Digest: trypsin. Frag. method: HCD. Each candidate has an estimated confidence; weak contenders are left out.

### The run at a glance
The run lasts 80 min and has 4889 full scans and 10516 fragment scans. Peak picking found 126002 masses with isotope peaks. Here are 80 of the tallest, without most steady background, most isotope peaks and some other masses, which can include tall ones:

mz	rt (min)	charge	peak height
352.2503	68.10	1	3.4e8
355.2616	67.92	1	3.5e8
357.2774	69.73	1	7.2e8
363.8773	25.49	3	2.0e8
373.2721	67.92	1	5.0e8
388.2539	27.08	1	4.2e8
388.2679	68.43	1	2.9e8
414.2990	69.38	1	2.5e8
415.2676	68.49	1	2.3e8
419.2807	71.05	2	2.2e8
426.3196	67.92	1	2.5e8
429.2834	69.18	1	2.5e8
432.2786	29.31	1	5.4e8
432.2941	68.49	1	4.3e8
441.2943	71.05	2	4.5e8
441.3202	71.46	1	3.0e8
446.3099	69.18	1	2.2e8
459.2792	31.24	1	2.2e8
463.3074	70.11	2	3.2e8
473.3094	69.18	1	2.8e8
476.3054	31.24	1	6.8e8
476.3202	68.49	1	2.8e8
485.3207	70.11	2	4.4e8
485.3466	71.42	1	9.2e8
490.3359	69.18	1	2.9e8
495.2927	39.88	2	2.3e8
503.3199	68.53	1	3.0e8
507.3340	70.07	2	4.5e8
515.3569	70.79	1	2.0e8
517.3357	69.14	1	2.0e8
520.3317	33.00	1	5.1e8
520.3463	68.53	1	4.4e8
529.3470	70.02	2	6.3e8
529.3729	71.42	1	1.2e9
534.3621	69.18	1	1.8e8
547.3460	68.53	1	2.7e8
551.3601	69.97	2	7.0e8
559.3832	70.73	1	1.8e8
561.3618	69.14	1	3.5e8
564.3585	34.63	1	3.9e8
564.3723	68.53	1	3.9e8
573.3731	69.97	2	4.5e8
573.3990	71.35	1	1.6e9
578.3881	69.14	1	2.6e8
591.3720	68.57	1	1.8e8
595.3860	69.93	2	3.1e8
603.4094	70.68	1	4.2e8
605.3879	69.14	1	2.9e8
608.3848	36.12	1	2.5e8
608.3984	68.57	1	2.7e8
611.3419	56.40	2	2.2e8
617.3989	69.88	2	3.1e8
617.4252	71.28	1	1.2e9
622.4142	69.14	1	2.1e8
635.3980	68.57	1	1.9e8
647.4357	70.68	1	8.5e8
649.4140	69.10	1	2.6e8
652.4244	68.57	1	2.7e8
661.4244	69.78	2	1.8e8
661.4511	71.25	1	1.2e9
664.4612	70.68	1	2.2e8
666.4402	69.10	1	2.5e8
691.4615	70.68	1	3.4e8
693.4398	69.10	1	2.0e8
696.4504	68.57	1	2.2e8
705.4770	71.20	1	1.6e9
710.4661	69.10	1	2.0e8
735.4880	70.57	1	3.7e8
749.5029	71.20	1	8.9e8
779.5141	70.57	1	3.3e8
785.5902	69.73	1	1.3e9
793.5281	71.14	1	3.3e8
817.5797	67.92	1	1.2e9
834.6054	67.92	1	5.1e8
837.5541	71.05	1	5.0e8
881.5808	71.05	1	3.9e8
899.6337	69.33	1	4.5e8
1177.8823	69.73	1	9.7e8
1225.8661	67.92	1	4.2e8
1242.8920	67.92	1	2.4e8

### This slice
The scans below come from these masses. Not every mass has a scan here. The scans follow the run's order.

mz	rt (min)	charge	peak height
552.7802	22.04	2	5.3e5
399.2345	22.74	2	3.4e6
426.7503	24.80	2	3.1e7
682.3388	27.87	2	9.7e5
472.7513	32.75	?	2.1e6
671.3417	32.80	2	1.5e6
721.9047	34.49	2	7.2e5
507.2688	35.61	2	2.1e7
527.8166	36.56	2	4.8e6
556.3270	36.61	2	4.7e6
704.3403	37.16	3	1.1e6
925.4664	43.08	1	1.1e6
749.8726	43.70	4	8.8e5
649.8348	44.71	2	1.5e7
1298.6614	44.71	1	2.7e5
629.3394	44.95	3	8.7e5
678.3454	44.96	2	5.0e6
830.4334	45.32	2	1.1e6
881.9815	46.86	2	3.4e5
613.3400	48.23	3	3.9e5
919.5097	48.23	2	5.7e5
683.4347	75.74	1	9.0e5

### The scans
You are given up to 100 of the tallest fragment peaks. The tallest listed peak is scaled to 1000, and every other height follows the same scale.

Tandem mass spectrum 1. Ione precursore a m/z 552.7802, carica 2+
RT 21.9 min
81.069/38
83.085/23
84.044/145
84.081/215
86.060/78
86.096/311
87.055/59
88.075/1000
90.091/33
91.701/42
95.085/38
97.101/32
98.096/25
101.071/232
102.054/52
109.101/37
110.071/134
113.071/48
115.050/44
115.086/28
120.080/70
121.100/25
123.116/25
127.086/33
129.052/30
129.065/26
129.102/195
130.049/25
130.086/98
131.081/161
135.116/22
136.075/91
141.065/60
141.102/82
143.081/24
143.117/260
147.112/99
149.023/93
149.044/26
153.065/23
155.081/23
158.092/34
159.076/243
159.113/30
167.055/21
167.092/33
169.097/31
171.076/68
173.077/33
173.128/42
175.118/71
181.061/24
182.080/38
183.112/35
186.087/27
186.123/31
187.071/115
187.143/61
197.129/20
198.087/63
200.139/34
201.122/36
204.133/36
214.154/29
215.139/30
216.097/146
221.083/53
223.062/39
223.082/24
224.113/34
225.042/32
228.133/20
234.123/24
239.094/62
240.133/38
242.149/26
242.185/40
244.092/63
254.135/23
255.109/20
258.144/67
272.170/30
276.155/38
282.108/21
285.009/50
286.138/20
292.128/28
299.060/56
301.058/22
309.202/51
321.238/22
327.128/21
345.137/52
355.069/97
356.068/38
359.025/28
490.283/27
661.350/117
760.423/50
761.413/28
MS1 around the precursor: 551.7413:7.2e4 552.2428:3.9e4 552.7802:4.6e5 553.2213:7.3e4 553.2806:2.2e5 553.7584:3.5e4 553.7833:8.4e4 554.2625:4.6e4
Candidate sequences:
#1 TGGEVGNTLEK 0.99
Matched peaks: 147.112 = y1 | 276.155 = y2 | 490.283 = y4 | 661.350 = y6 | 760.423 = y7 | 159.076 = b2 | 216.097 = b3 | 345.137 = b4 | 129.102 = y1-18 | 130.086 = y1-17 | 258.144 = y2-18 | 141.065 = b2-18 | 198.087 = b3-18 | 327.128 = b4-18 | 131.081 = a2 | 244.092 = GGE internal | 286.138 = GEV internal | 84.044 = immonium E-18 | 84.081 = immonium K-17 | 86.096 = immonium L/I | 87.055 = immonium N | 102.054 = immonium E

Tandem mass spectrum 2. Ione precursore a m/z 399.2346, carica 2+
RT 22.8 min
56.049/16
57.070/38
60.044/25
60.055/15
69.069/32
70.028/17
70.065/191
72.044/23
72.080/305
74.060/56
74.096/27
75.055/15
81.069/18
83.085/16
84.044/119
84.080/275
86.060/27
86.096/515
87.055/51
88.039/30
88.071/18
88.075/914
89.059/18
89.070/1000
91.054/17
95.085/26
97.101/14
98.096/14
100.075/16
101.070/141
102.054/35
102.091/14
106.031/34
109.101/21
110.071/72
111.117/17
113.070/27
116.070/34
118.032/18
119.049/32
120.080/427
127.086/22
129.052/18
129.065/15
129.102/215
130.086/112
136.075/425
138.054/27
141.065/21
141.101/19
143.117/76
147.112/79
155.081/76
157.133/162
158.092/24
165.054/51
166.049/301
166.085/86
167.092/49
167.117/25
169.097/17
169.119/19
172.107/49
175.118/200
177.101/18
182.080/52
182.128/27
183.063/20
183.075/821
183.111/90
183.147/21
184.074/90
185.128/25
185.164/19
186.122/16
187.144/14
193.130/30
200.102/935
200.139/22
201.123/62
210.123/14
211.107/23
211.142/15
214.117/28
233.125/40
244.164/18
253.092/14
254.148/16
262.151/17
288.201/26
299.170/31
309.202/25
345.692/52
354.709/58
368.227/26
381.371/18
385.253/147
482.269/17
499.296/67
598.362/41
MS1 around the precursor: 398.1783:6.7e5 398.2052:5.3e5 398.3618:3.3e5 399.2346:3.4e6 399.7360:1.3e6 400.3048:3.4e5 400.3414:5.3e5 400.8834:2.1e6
Candidate sequences:
#1 AQVNPLR 0.95
Matched peaks: 175.118 = y1 | 288.201 = y2 | 385.253 = y3 | 499.296 = y4 | 598.362 = y5 | 200.102 = b2 | 299.170 = b3 | 158.092 = y1-17 | 368.227 = y3-17 | 482.269 = y4-17 | 183.075 = b2-17 | 172.107 = a2 | 70.065 = immonium P | 72.080 = immonium V | 84.044 = immonium Q-17 | 86.096 = immonium L/I | 87.055 = immonium N | 101.070 = immonium Q

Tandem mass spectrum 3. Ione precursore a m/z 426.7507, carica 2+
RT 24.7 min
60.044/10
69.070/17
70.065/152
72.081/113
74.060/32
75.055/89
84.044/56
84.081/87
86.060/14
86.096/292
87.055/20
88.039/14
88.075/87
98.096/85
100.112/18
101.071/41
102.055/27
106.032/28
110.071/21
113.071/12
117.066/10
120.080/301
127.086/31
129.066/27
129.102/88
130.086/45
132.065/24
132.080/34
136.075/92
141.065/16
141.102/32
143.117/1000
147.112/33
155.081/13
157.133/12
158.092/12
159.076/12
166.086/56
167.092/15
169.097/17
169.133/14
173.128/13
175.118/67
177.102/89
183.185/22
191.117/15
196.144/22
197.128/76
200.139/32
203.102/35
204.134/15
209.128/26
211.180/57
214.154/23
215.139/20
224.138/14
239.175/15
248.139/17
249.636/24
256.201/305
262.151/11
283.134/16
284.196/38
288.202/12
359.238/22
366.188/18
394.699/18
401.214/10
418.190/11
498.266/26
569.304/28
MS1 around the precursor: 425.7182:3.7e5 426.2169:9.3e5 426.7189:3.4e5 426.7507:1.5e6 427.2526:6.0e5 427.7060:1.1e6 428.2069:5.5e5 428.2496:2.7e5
Candidate sequences: not identified

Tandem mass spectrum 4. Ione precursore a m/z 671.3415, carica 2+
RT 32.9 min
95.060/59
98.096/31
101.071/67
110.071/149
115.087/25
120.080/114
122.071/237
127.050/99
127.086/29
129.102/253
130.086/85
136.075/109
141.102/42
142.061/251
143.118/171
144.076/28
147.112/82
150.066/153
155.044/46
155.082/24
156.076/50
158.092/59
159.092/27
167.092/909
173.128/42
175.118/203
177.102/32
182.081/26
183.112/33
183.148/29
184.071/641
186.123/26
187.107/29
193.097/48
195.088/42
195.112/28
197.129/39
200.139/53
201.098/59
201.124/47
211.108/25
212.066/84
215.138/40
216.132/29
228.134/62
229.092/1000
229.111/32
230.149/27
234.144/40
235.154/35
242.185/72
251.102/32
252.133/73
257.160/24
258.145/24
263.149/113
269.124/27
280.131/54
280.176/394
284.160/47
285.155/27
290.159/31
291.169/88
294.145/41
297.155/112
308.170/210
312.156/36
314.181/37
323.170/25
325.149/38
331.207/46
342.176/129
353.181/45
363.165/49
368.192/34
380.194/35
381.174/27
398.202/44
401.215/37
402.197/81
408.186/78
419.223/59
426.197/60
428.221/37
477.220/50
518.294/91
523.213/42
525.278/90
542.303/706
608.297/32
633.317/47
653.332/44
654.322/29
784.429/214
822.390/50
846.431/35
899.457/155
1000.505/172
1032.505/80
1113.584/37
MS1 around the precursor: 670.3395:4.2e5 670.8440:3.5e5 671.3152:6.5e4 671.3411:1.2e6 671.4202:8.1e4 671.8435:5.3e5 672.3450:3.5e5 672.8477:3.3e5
Candidate sequences:
#1 [Carbamidomethyl]-GNLTDLEPNGVR 0.65
Matched peaks: 175.118 = y1 | 331.207 = y3 | 542.303 = y5 | 784.429 = y7 | 899.457 = y8 | 1000.505 = y9 | 1113.584 = y10 | 229.092 = b2 | 342.176 = b3 | 158.092 = y1-17 | 257.160 = y2-17 | 428.221 = y4-17 | 525.278 = y5-17 | 212.066 = b2-17 | 325.149 = b3-17 | 426.197 = b4-17 | 201.098 = a2 | 314.181 = a3 | 269.124 = PNG internal | 368.192 = PNGV internal

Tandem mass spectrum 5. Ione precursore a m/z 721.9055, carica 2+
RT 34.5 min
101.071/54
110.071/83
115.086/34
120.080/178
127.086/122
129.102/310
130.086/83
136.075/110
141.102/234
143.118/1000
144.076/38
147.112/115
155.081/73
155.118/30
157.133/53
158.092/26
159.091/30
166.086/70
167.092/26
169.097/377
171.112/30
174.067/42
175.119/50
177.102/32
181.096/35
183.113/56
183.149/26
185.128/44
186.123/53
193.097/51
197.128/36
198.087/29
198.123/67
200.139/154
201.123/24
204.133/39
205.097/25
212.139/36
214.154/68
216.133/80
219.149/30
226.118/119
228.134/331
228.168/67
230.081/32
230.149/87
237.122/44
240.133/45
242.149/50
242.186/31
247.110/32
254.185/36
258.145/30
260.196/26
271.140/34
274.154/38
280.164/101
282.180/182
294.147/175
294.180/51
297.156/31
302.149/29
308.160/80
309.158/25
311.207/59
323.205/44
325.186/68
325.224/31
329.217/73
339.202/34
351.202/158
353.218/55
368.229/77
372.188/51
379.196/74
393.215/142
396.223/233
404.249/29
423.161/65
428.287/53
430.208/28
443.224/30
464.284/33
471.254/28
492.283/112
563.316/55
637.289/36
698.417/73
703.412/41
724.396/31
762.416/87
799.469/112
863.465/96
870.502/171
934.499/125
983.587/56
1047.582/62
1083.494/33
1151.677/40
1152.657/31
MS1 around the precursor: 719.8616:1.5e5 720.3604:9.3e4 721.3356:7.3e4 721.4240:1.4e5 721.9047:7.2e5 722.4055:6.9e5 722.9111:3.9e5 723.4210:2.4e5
Candidate sequences:
#1 [Carbamidomethyl]-LGPALATGNVVVM[Oxidation]K 0.85
Matched peaks: 147.112 = y1 | 294.147 = y2 | 393.215 = y3 | 492.283 = y4 | 762.416 = y7 | 863.465 = y8 | 934.499 = y9 | 1047.582 = y10 | 171.112 = b1 | 228.134 = b2 | 325.186 = b3 | 396.223 = b4 | 129.102 = y1-18 | 130.086 = y1-17 | 230.149 = y2-64 | 329.217 = y3-64 | 428.287 = y4-64 | 698.417 = y7-64 | 799.469 = y8-64 | 870.502 = y9-64 | 983.587 = y10-64 | 1151.677 = y12-64 | 143.118 = a1 | 200.139 = a2 | 368.229 = a4 | 226.118 = GPA internal | 271.140 = GNV internal | 282.180 = PAL internal | 339.202 = GPAL internal | 353.218 = PALA internal | 372.188 = TGNV internal

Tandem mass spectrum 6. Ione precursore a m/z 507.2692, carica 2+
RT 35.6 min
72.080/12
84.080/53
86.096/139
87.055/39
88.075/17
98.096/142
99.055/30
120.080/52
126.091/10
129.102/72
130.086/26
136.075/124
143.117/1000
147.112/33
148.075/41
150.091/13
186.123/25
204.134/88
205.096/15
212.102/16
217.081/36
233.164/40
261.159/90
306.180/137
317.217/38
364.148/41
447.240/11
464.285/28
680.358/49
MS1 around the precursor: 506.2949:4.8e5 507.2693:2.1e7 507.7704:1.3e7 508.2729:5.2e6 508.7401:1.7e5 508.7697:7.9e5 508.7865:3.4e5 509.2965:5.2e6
Candidate sequences:
#1 [Carbamidomethyl]-LYSEFLGK 0.75
Matched peaks: 147.112 = y1 | 204.134 = y2 | 317.217 = y3 | 464.285 = y4 | 680.358 = y6 | 129.102 = y1-18 | 130.086 = y1-17 | 186.123 = y2-18 | 143.117 = a1 | 306.180 = a2 | 217.081 = SE internal | 233.164 = FL-28 internal | 261.159 = FL internal | 364.148 = SEF internal | 84.080 = immonium K-17 | 86.096 = immonium L/I | 120.080 = immonium F | 136.075 = immonium Y

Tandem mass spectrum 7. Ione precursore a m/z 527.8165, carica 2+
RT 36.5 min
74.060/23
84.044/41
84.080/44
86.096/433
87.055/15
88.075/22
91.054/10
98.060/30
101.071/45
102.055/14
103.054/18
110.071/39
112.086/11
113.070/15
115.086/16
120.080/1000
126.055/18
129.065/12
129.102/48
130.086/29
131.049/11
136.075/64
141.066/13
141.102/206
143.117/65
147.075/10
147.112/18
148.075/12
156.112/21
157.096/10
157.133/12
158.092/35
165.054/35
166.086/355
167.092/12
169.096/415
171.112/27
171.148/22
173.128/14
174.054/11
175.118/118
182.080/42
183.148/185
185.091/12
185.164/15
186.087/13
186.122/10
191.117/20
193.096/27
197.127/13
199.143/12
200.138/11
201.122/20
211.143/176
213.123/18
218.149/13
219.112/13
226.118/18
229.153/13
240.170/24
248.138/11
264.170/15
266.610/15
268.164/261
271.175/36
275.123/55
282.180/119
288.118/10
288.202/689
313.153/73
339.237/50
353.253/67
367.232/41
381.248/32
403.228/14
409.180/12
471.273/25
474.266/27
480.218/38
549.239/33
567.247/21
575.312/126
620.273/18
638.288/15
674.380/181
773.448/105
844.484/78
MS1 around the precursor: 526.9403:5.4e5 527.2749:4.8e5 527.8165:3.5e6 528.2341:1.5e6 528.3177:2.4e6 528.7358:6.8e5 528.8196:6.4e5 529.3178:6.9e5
Candidate sequences:
#1 LPAVVTADLR 0.99
Matched peaks: 175.118 = y1 | 288.202 = y2 | 403.228 = y3 | 474.266 = y4 | 575.312 = y5 | 674.380 = y6 | 773.448 = y7 | 844.484 = y8 | 471.273 = y9^2 | 211.143 = b2 | 282.180 = b3 | 381.248 = b4 | 158.092 = y1-17 | 271.175 = y2-17 | 264.170 = b3-18 | 183.148 = a2 | 353.253 = a4 | 268.164 = PAV internal | 288.118 = TAD internal | 367.232 = PAVV internal | 74.060 = immonium T | 86.096 = immonium L/I | 112.086 = immonium R-17

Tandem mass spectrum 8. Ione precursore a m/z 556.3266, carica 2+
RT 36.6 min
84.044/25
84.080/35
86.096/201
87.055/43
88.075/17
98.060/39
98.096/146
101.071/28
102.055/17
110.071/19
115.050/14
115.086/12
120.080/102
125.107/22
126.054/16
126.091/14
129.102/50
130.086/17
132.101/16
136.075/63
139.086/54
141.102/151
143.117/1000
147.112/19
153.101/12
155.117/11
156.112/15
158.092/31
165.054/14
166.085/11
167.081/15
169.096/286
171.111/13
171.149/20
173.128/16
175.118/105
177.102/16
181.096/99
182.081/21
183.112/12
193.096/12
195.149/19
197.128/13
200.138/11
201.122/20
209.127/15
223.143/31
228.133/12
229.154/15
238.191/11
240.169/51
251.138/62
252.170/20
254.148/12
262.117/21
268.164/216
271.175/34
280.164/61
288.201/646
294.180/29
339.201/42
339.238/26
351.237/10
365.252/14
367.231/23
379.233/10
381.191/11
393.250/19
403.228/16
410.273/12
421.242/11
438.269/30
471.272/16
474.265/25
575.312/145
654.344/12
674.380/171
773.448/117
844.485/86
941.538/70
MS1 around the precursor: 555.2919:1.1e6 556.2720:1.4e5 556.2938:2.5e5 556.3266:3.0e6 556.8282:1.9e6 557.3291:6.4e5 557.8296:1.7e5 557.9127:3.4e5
Against scan 7, this peptide measures about 57.02 Da heavier. The peaks in common include scan 7's y2, y3, y4, y5, y6, y7, y8 and y9^2. Shifted by that mass: scan 7's b2 to 268.164, b3 to 339.201, b4 to 438.269.
Candidate sequences:
#1 [Carbamidomethyl]-LPAVVTADLR 0.80
Matched peaks: 175.118 = y1 | 288.201 = y2 | 403.228 = y3 | 474.265 = y4 | 575.312 = y5 | 674.380 = y6 | 773.448 = y7 | 844.485 = y8 | 941.538 = y9 | 471.272 = y9^2 | 171.111 = b1 | 268.164 = b2 | 339.201 = b3 | 438.269 = b4 | 158.092 = y1-17 | 271.175 = y2-17 | 143.117 = a1 | 240.169 = a2 | 410.273 = a4 | 141.102 = PA-28 internal | 169.096 = PA internal | 173.128 = VT-28 internal | 183.112 = VT-18 internal | 201.122 = VT internal | 367.231 = PAVV internal | 86.096 = immonium L/I

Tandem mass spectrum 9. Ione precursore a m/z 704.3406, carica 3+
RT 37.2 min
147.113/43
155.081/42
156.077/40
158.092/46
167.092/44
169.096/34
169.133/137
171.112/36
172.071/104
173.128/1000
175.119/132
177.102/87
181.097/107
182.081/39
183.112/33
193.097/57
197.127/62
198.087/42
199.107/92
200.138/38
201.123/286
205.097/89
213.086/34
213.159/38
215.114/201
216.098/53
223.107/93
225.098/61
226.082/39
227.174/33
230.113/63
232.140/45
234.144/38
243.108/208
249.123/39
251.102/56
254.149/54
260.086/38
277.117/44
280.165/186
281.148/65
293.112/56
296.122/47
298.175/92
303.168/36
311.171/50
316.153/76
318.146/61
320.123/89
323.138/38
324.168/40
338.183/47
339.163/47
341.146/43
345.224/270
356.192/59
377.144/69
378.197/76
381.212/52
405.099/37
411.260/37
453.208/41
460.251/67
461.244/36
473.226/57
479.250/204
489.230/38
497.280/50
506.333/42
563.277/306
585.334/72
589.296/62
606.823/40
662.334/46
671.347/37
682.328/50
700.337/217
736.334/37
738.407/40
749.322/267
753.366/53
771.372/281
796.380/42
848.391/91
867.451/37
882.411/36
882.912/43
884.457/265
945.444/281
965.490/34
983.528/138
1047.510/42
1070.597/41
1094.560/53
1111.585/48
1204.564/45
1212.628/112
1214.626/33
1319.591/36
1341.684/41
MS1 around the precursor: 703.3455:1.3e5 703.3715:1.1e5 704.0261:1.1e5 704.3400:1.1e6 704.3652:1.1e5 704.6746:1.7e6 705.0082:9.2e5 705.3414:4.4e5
Candidate sequences:
#1 SLFGDSYETQVIAHGQGSSK 0.99
Matched peaks: 147.113 = y1 | 234.144 = y2 | 378.197 = y4 | 563.277 = y6 | 700.337 = y7 | 771.372 = y8 | 884.457 = y9 | 983.528 = y10 | 1111.585 = y11 | 1212.628 = y12 | 606.823 = y12^2 | 1341.684 = y13 | 671.347 = y13^2 | 796.380 = y15^2 | 882.411 = y17^2 | 201.123 = b2 | 303.168 = y3-18 | 489.230 = y5-17 | 682.328 = y7-18 | 753.366 = y8-18 | 1094.560 = y11-17 | 662.334 = y13-18^2 | 183.112 = b2-18 | 173.128 = a2 | 243.108 = GQG internal | 260.086 = GDS internal | 320.123 = FGD internal | 882.912 = y17^2 iso1

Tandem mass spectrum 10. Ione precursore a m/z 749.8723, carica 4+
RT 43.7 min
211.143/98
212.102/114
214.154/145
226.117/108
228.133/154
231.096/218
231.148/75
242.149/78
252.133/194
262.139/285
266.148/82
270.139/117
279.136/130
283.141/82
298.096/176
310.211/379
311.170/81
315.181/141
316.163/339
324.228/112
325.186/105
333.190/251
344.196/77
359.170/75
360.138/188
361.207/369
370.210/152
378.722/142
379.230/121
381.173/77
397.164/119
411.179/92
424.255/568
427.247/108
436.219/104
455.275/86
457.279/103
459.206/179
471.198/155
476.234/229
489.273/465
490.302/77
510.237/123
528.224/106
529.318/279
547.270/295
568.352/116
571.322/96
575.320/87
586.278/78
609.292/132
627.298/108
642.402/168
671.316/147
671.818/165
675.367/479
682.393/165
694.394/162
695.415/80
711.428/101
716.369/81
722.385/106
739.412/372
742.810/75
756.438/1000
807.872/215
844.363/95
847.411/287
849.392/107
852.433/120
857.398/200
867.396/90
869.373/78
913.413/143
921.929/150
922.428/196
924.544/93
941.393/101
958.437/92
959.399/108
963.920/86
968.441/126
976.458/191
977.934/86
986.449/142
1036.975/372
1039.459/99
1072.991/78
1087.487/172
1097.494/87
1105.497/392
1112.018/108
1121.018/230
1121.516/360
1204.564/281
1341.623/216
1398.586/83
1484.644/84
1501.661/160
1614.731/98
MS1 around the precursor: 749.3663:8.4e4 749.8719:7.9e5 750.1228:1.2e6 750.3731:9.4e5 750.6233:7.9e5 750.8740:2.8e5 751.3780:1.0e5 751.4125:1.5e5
Candidate sequences:
#1 [Carbamidomethyl]-KFPVLNPATEEVIC[Carbamidomethyl]HVEEGDKADVDK 0.75
Matched peaks: 262.139 = y2 | 361.207 = y3 | 476.234 = y4 | 547.270 = y5 | 675.367 = y6 | 847.411 = y8 | 283.141 = y8^3 | 976.458 = y9 | 1105.497 = y10 | 1204.564 = y11 | 1341.623 = y12 | 671.316 = y12^2 | 1501.661 = y13 | 1614.731 = y14 | 807.872 = y14^2 | 857.398 = y15^2 | 921.929 = y16^2 | 986.449 = y17^2 | 1036.975 = y18^2 | 1121.018 = y20^2 | 333.190 = b2 | 642.402 = b5 | 756.438 = b6 | 378.722 = b6^2 | 427.247 = b7^2 | 459.206 = y4-17 | 958.437 = y9-18 | 1087.487 = y10-18 | 742.810 = y13-17^2 | 913.413 = y16-17^2 | 977.934 = y17-17^2 | 1112.018 = y20-18^2 | 315.181 = b2-18 | 316.163 = b2-17 | 739.412 = b6-17 | 370.210 = b6-17^2 | 212.102 = NP internal | 228.133 = LN internal | 231.096 = TE internal | 298.096 = C[Carbamidomethyl]H internal | 310.211 = PVL internal | 325.186 = LNP internal | 344.196 = FPV internal | 360.138 = TEE internal | 397.164 = C[Carbamidomethyl]HV internal | 411.179 = IC[Carbamidomethyl]H internal | 424.255 = PVLN internal | 457.279 = FPVL internal | 627.298 = PATEEV internal | 671.818 = y12^2 iso1 | 922.428 = y16^2 iso1 | 1121.516 = y20^2 iso1

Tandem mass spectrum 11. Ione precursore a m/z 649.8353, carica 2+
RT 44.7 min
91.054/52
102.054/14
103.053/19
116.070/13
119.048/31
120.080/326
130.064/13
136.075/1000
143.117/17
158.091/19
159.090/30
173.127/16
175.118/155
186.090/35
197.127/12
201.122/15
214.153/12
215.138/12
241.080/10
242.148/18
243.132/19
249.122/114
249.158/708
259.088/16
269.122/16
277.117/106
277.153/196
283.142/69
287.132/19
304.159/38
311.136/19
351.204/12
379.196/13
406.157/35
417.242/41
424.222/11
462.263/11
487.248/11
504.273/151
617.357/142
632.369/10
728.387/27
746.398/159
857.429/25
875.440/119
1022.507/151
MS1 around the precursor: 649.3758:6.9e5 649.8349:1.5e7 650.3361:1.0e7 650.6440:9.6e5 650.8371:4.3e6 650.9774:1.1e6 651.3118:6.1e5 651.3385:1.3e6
Candidate sequences:
#1 LYFEELSLER 0.99
Matched peaks: 175.118 = y1 | 304.159 = y2 | 417.242 = y3 | 504.273 = y4 | 617.357 = y5 | 746.398 = y6 | 875.440 = y7 | 1022.507 = y8 | 277.153 = b2 | 424.222 = b3 | 158.091 = y1-17 | 287.132 = y2-17 | 487.248 = y4-17 | 728.387 = y6-18 | 857.429 = y7-18 | 249.158 = a2 | 173.127 = LS-28 internal | 201.122 = LS internal | 215.138 = EL-28 internal | 243.132 = EL internal | 249.122 = FE-28 internal | 277.117 = FE internal | 283.142 = YF-28 internal | 311.136 = YF internal | 406.157 = FEE internal | 102.054 = immonium E | 120.080 = immonium F | 136.075 = immonium Y

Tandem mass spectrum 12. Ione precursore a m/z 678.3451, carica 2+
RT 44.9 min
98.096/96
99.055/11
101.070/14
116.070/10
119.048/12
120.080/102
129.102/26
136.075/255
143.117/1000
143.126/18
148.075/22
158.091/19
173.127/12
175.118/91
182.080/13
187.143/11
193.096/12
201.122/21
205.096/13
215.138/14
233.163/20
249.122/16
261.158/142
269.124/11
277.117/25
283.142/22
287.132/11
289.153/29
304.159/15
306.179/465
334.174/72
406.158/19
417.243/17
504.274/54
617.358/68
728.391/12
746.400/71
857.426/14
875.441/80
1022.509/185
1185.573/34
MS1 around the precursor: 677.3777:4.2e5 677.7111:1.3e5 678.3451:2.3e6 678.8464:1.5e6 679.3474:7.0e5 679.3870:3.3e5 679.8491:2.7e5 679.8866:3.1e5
Against scan 11, the neutral mass is about 57.02 Da heavier. The peaks in common include scan 11's y1, y2, y3, y4, y5, y6, y7 and y8. Moved by the same mass: scan 11's b2 to 334.174.
Candidate sequences:
#1 [Carbamidomethyl]-LYFEELSLER 0.90
Matched peaks: 175.118 = y1 | 304.159 = y2 | 417.243 = y3 | 504.274 = y4 | 617.358 = y5 | 746.400 = y6 | 875.441 = y7 | 1022.509 = y8 | 1185.573 = y9 | 334.174 = b2 | 158.091 = y1-17 | 287.132 = y2-17 | 728.391 = y6-18 | 857.426 = y7-18 | 143.117 = a1 | 306.179 = a2 | 173.127 = LS-28 internal | 201.122 = LS internal | 249.122 = FE-28 internal | 277.117 = FE internal | 406.158 = FEE internal | 120.080 = immonium F | 136.075 = immonium Y

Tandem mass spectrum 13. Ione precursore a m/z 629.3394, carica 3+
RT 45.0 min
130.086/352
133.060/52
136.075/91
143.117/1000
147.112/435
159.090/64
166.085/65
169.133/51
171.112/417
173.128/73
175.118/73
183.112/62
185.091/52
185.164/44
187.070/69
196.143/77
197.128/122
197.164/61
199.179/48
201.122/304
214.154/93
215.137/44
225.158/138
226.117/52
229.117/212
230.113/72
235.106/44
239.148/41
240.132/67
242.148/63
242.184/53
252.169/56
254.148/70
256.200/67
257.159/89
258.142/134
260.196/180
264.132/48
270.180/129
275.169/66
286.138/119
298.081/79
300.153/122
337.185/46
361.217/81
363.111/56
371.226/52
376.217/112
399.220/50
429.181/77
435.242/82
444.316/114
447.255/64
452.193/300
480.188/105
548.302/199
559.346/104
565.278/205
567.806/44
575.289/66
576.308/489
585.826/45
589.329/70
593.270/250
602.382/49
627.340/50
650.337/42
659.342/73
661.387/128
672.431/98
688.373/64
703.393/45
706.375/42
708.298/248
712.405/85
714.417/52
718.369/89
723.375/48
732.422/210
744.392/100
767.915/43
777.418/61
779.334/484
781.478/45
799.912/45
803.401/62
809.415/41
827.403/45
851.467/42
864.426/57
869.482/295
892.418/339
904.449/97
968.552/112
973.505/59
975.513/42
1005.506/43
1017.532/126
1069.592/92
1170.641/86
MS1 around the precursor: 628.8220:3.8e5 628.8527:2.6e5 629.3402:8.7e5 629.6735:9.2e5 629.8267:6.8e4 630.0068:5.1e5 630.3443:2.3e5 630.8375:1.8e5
Candidate sequences:
#1 GIVEGLM[Oxidation]TTVHAITATQK 0.99
Matched peaks: 147.112 = y1 | 275.169 = y2 | 376.217 = y3 | 447.255 = y4 | 548.302 = y5 | 661.387 = y6 | 732.422 = y7 | 869.482 = y8 | 435.242 = y8^2 | 968.552 = y9 | 1069.592 = y10 | 1170.641 = y11 | 585.826 = y11^2 | 659.342 = y12^2 | 744.392 = y14^2 | 171.112 = b2 | 270.180 = b3 | 399.220 = b4 | 1017.532 = b10 | 130.086 = y1-17 | 257.159 = y2-18 | 258.142 = y2-17 | 714.417 = y7-18 | 851.467 = y8-18 | 627.340 = y12-64^2 | 650.337 = y12-18^2 | 799.912 = y15-18^2 | 252.169 = b3-18 | 143.117 = a2 | 242.184 = a3 | 371.226 = a4 | 286.138 = VEG internal | 300.153 = EGL internal

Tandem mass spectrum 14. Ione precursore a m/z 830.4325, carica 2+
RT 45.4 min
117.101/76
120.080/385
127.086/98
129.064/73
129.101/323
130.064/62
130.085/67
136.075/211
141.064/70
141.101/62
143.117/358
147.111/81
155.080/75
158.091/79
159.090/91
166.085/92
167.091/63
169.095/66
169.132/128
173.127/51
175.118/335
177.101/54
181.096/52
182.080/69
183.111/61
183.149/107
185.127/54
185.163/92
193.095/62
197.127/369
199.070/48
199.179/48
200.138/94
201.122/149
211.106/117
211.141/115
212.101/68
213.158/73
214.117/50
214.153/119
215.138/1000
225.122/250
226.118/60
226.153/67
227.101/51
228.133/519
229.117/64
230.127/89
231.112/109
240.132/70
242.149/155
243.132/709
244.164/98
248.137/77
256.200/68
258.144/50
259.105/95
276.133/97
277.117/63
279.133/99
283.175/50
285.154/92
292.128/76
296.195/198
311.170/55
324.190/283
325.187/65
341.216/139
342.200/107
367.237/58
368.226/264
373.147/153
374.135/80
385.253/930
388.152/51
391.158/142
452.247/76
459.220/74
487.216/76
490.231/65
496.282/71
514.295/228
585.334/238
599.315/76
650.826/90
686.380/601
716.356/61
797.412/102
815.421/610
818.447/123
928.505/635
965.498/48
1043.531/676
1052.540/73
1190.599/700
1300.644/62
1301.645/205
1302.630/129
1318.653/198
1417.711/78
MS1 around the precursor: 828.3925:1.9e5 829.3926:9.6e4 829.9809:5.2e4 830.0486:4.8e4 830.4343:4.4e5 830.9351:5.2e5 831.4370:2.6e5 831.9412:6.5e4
Candidate sequences:
#1 ELVQFDIETAEPLR 0.99
Matched peaks: 175.118 = y1 | 385.253 = y3 | 514.295 = y4 | 585.334 = y5 | 686.380 = y6 | 815.421 = y7 | 928.505 = y8 | 1043.531 = y9 | 1190.599 = y10 | 1318.653 = y11 | 1417.711 = y12 | 243.132 = b2 | 342.200 = b3 | 158.091 = y1-17 | 368.226 = y3-17 | 496.282 = y4-18 | 797.412 = y7-18 | 1300.644 = y11-18 | 650.826 = y11-18^2 | 225.122 = b2-18 | 324.190 = b3-18 | 452.247 = b4-18 | 599.315 = b5-18 | 215.138 = a2 | 183.149 = PL-28 internal | 185.163 = LV-28 internal | 200.138 = VQ-28 internal | 201.122 = DI-28 internal | 211.141 = PL internal | 213.158 = LV internal | 227.101 = EP internal | 228.133 = VQ internal | 229.117 = DI internal | 248.137 = QF-28 internal | 276.133 = QF internal | 341.216 = LVQ internal | 391.158 = QFD internal | 490.231 = VQFD internal | 120.080 = immonium F

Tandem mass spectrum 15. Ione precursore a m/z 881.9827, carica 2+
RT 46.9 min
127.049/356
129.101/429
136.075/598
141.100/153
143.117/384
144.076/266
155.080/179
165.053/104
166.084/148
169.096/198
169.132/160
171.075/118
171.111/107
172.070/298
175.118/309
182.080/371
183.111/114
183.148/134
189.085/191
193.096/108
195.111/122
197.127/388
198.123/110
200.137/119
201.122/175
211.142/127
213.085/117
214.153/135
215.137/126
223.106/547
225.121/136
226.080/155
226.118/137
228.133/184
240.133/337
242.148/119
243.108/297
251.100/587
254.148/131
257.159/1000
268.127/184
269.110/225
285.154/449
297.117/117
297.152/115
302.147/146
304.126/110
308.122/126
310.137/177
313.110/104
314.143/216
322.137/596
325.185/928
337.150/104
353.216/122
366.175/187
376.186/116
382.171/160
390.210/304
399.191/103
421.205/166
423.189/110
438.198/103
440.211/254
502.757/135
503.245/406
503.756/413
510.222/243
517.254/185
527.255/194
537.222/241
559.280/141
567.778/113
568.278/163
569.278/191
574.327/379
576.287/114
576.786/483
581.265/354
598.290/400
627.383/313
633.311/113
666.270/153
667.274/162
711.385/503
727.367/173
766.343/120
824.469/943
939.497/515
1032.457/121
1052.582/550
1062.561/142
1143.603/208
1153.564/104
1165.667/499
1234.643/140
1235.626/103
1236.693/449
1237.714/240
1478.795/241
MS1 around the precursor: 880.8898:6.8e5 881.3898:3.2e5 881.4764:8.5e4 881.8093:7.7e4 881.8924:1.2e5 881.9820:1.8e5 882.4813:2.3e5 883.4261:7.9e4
Candidate sequences:
#1 [Carbamidomethyl]-NLNQALLDLHALGSAR 0.55
Matched peaks: 175.118 = y1 | 390.210 = y4 | 574.327 = y6 | 1165.667 = y11 | 1236.693 = y12 | 1478.795 = y14 | 172.070 = b1 | 285.154 = b2 | 399.191 = b3 | 527.255 = b4 | 598.290 = b5 | 711.385 = b6 | 824.469 = b7 | 939.497 = b8 | 1052.582 = b9 | 268.127 = b2-17 | 382.171 = b3-17 | 510.222 = b4-17 | 581.265 = b5-17 | 144.076 = a1 | 257.159 = a2 | 242.148 = ALG internal | 314.143 = NQA internal | 366.175 = DLH internal

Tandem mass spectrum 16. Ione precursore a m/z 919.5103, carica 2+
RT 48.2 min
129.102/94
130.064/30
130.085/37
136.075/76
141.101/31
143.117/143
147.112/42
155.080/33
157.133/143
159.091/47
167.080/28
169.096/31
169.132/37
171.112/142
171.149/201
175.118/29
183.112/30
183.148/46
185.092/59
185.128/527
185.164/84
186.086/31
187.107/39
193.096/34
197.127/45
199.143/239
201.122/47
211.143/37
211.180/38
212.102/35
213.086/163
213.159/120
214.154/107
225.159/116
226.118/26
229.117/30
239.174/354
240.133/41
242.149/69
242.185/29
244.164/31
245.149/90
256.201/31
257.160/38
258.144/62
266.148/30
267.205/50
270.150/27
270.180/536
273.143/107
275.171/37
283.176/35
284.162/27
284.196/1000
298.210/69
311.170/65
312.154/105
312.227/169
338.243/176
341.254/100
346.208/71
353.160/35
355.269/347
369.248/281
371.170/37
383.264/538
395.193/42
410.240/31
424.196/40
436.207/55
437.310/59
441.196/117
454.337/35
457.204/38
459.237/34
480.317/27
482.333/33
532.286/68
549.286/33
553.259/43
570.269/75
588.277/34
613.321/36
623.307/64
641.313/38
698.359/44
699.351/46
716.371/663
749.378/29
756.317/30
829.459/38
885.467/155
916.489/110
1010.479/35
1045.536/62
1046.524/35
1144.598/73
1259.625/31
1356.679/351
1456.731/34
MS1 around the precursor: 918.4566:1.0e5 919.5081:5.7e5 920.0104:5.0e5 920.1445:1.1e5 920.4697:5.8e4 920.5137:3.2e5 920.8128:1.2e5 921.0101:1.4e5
Candidate sequences:
#1 IAVVVPDVESLPSWAQK 0.99
Matched peaks: 147.112 = y1 | 275.171 = y2 | 346.208 = y3 | 532.286 = y4 | 716.371 = y6 | 829.459 = y7 | 916.489 = y8 | 1045.536 = y9 | 1144.598 = y10 | 1259.625 = y11 | 1356.679 = y12 | 185.128 = b2 | 284.196 = b3 | 383.264 = b4 | 482.333 = b5 | 129.102 = y1-18 | 130.085 = y1-17 | 257.160 = y2-18 | 258.144 = y2-17 | 698.359 = y6-18 | 699.351 = y6-17 | 157.133 = a2 | 256.201 = a3 | 355.269 = a4 | 454.337 = a5 | 270.180 = AVV internal | 298.210 = VVV internal | 312.154 = VPD internal | 353.160 = PSW-18 internal | 369.248 = AVVV internal | 371.170 = PSW internal | 441.196 = PDVE internal | 570.269 = PSWAQ internal | 641.313 = PDVESL internal | 159.091 = immonium W

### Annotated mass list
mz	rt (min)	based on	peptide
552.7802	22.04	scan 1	TGGEVGNTLEK
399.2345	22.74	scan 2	AQVNPLR
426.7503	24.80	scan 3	unknown
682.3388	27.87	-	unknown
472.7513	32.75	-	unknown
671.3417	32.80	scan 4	[Carbamidomethyl]-GNLTDLEPNGVR (uncertain)
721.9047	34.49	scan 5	[Carbamidomethyl]-LGPALATGNVVVM[Oxidation]K
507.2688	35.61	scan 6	[Carbamidomethyl]-LYSEFLGK (uncertain)
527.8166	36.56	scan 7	LPAVVTADLR
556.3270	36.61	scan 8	[Carbamidomethyl]-LPAVVTADLR (uncertain)
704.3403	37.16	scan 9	SLFGDSYETQVIAHGQGSSK
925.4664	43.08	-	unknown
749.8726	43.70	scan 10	[Carbamidomethyl]-KFPVLNPATEEVIC[Carbamidomethyl]HVEEGDKADVDK (uncertain)
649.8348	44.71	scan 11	LYFEELSLER
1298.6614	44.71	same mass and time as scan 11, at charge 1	LYFEELSLER
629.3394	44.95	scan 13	GIVEGLM[Oxidation]TTVHAITATQK
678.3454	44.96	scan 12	[Carbamidomethyl]-LYFEELSLER
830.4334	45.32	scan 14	ELVQFDIETAEPLR
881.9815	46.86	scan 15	[Carbamidomethyl]-NLNQALLDLHALGSAR (uncertain)
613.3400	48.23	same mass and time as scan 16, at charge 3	IAVVVPDVESLPSWAQK
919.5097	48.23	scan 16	IAVVVPDVESLPSWAQK
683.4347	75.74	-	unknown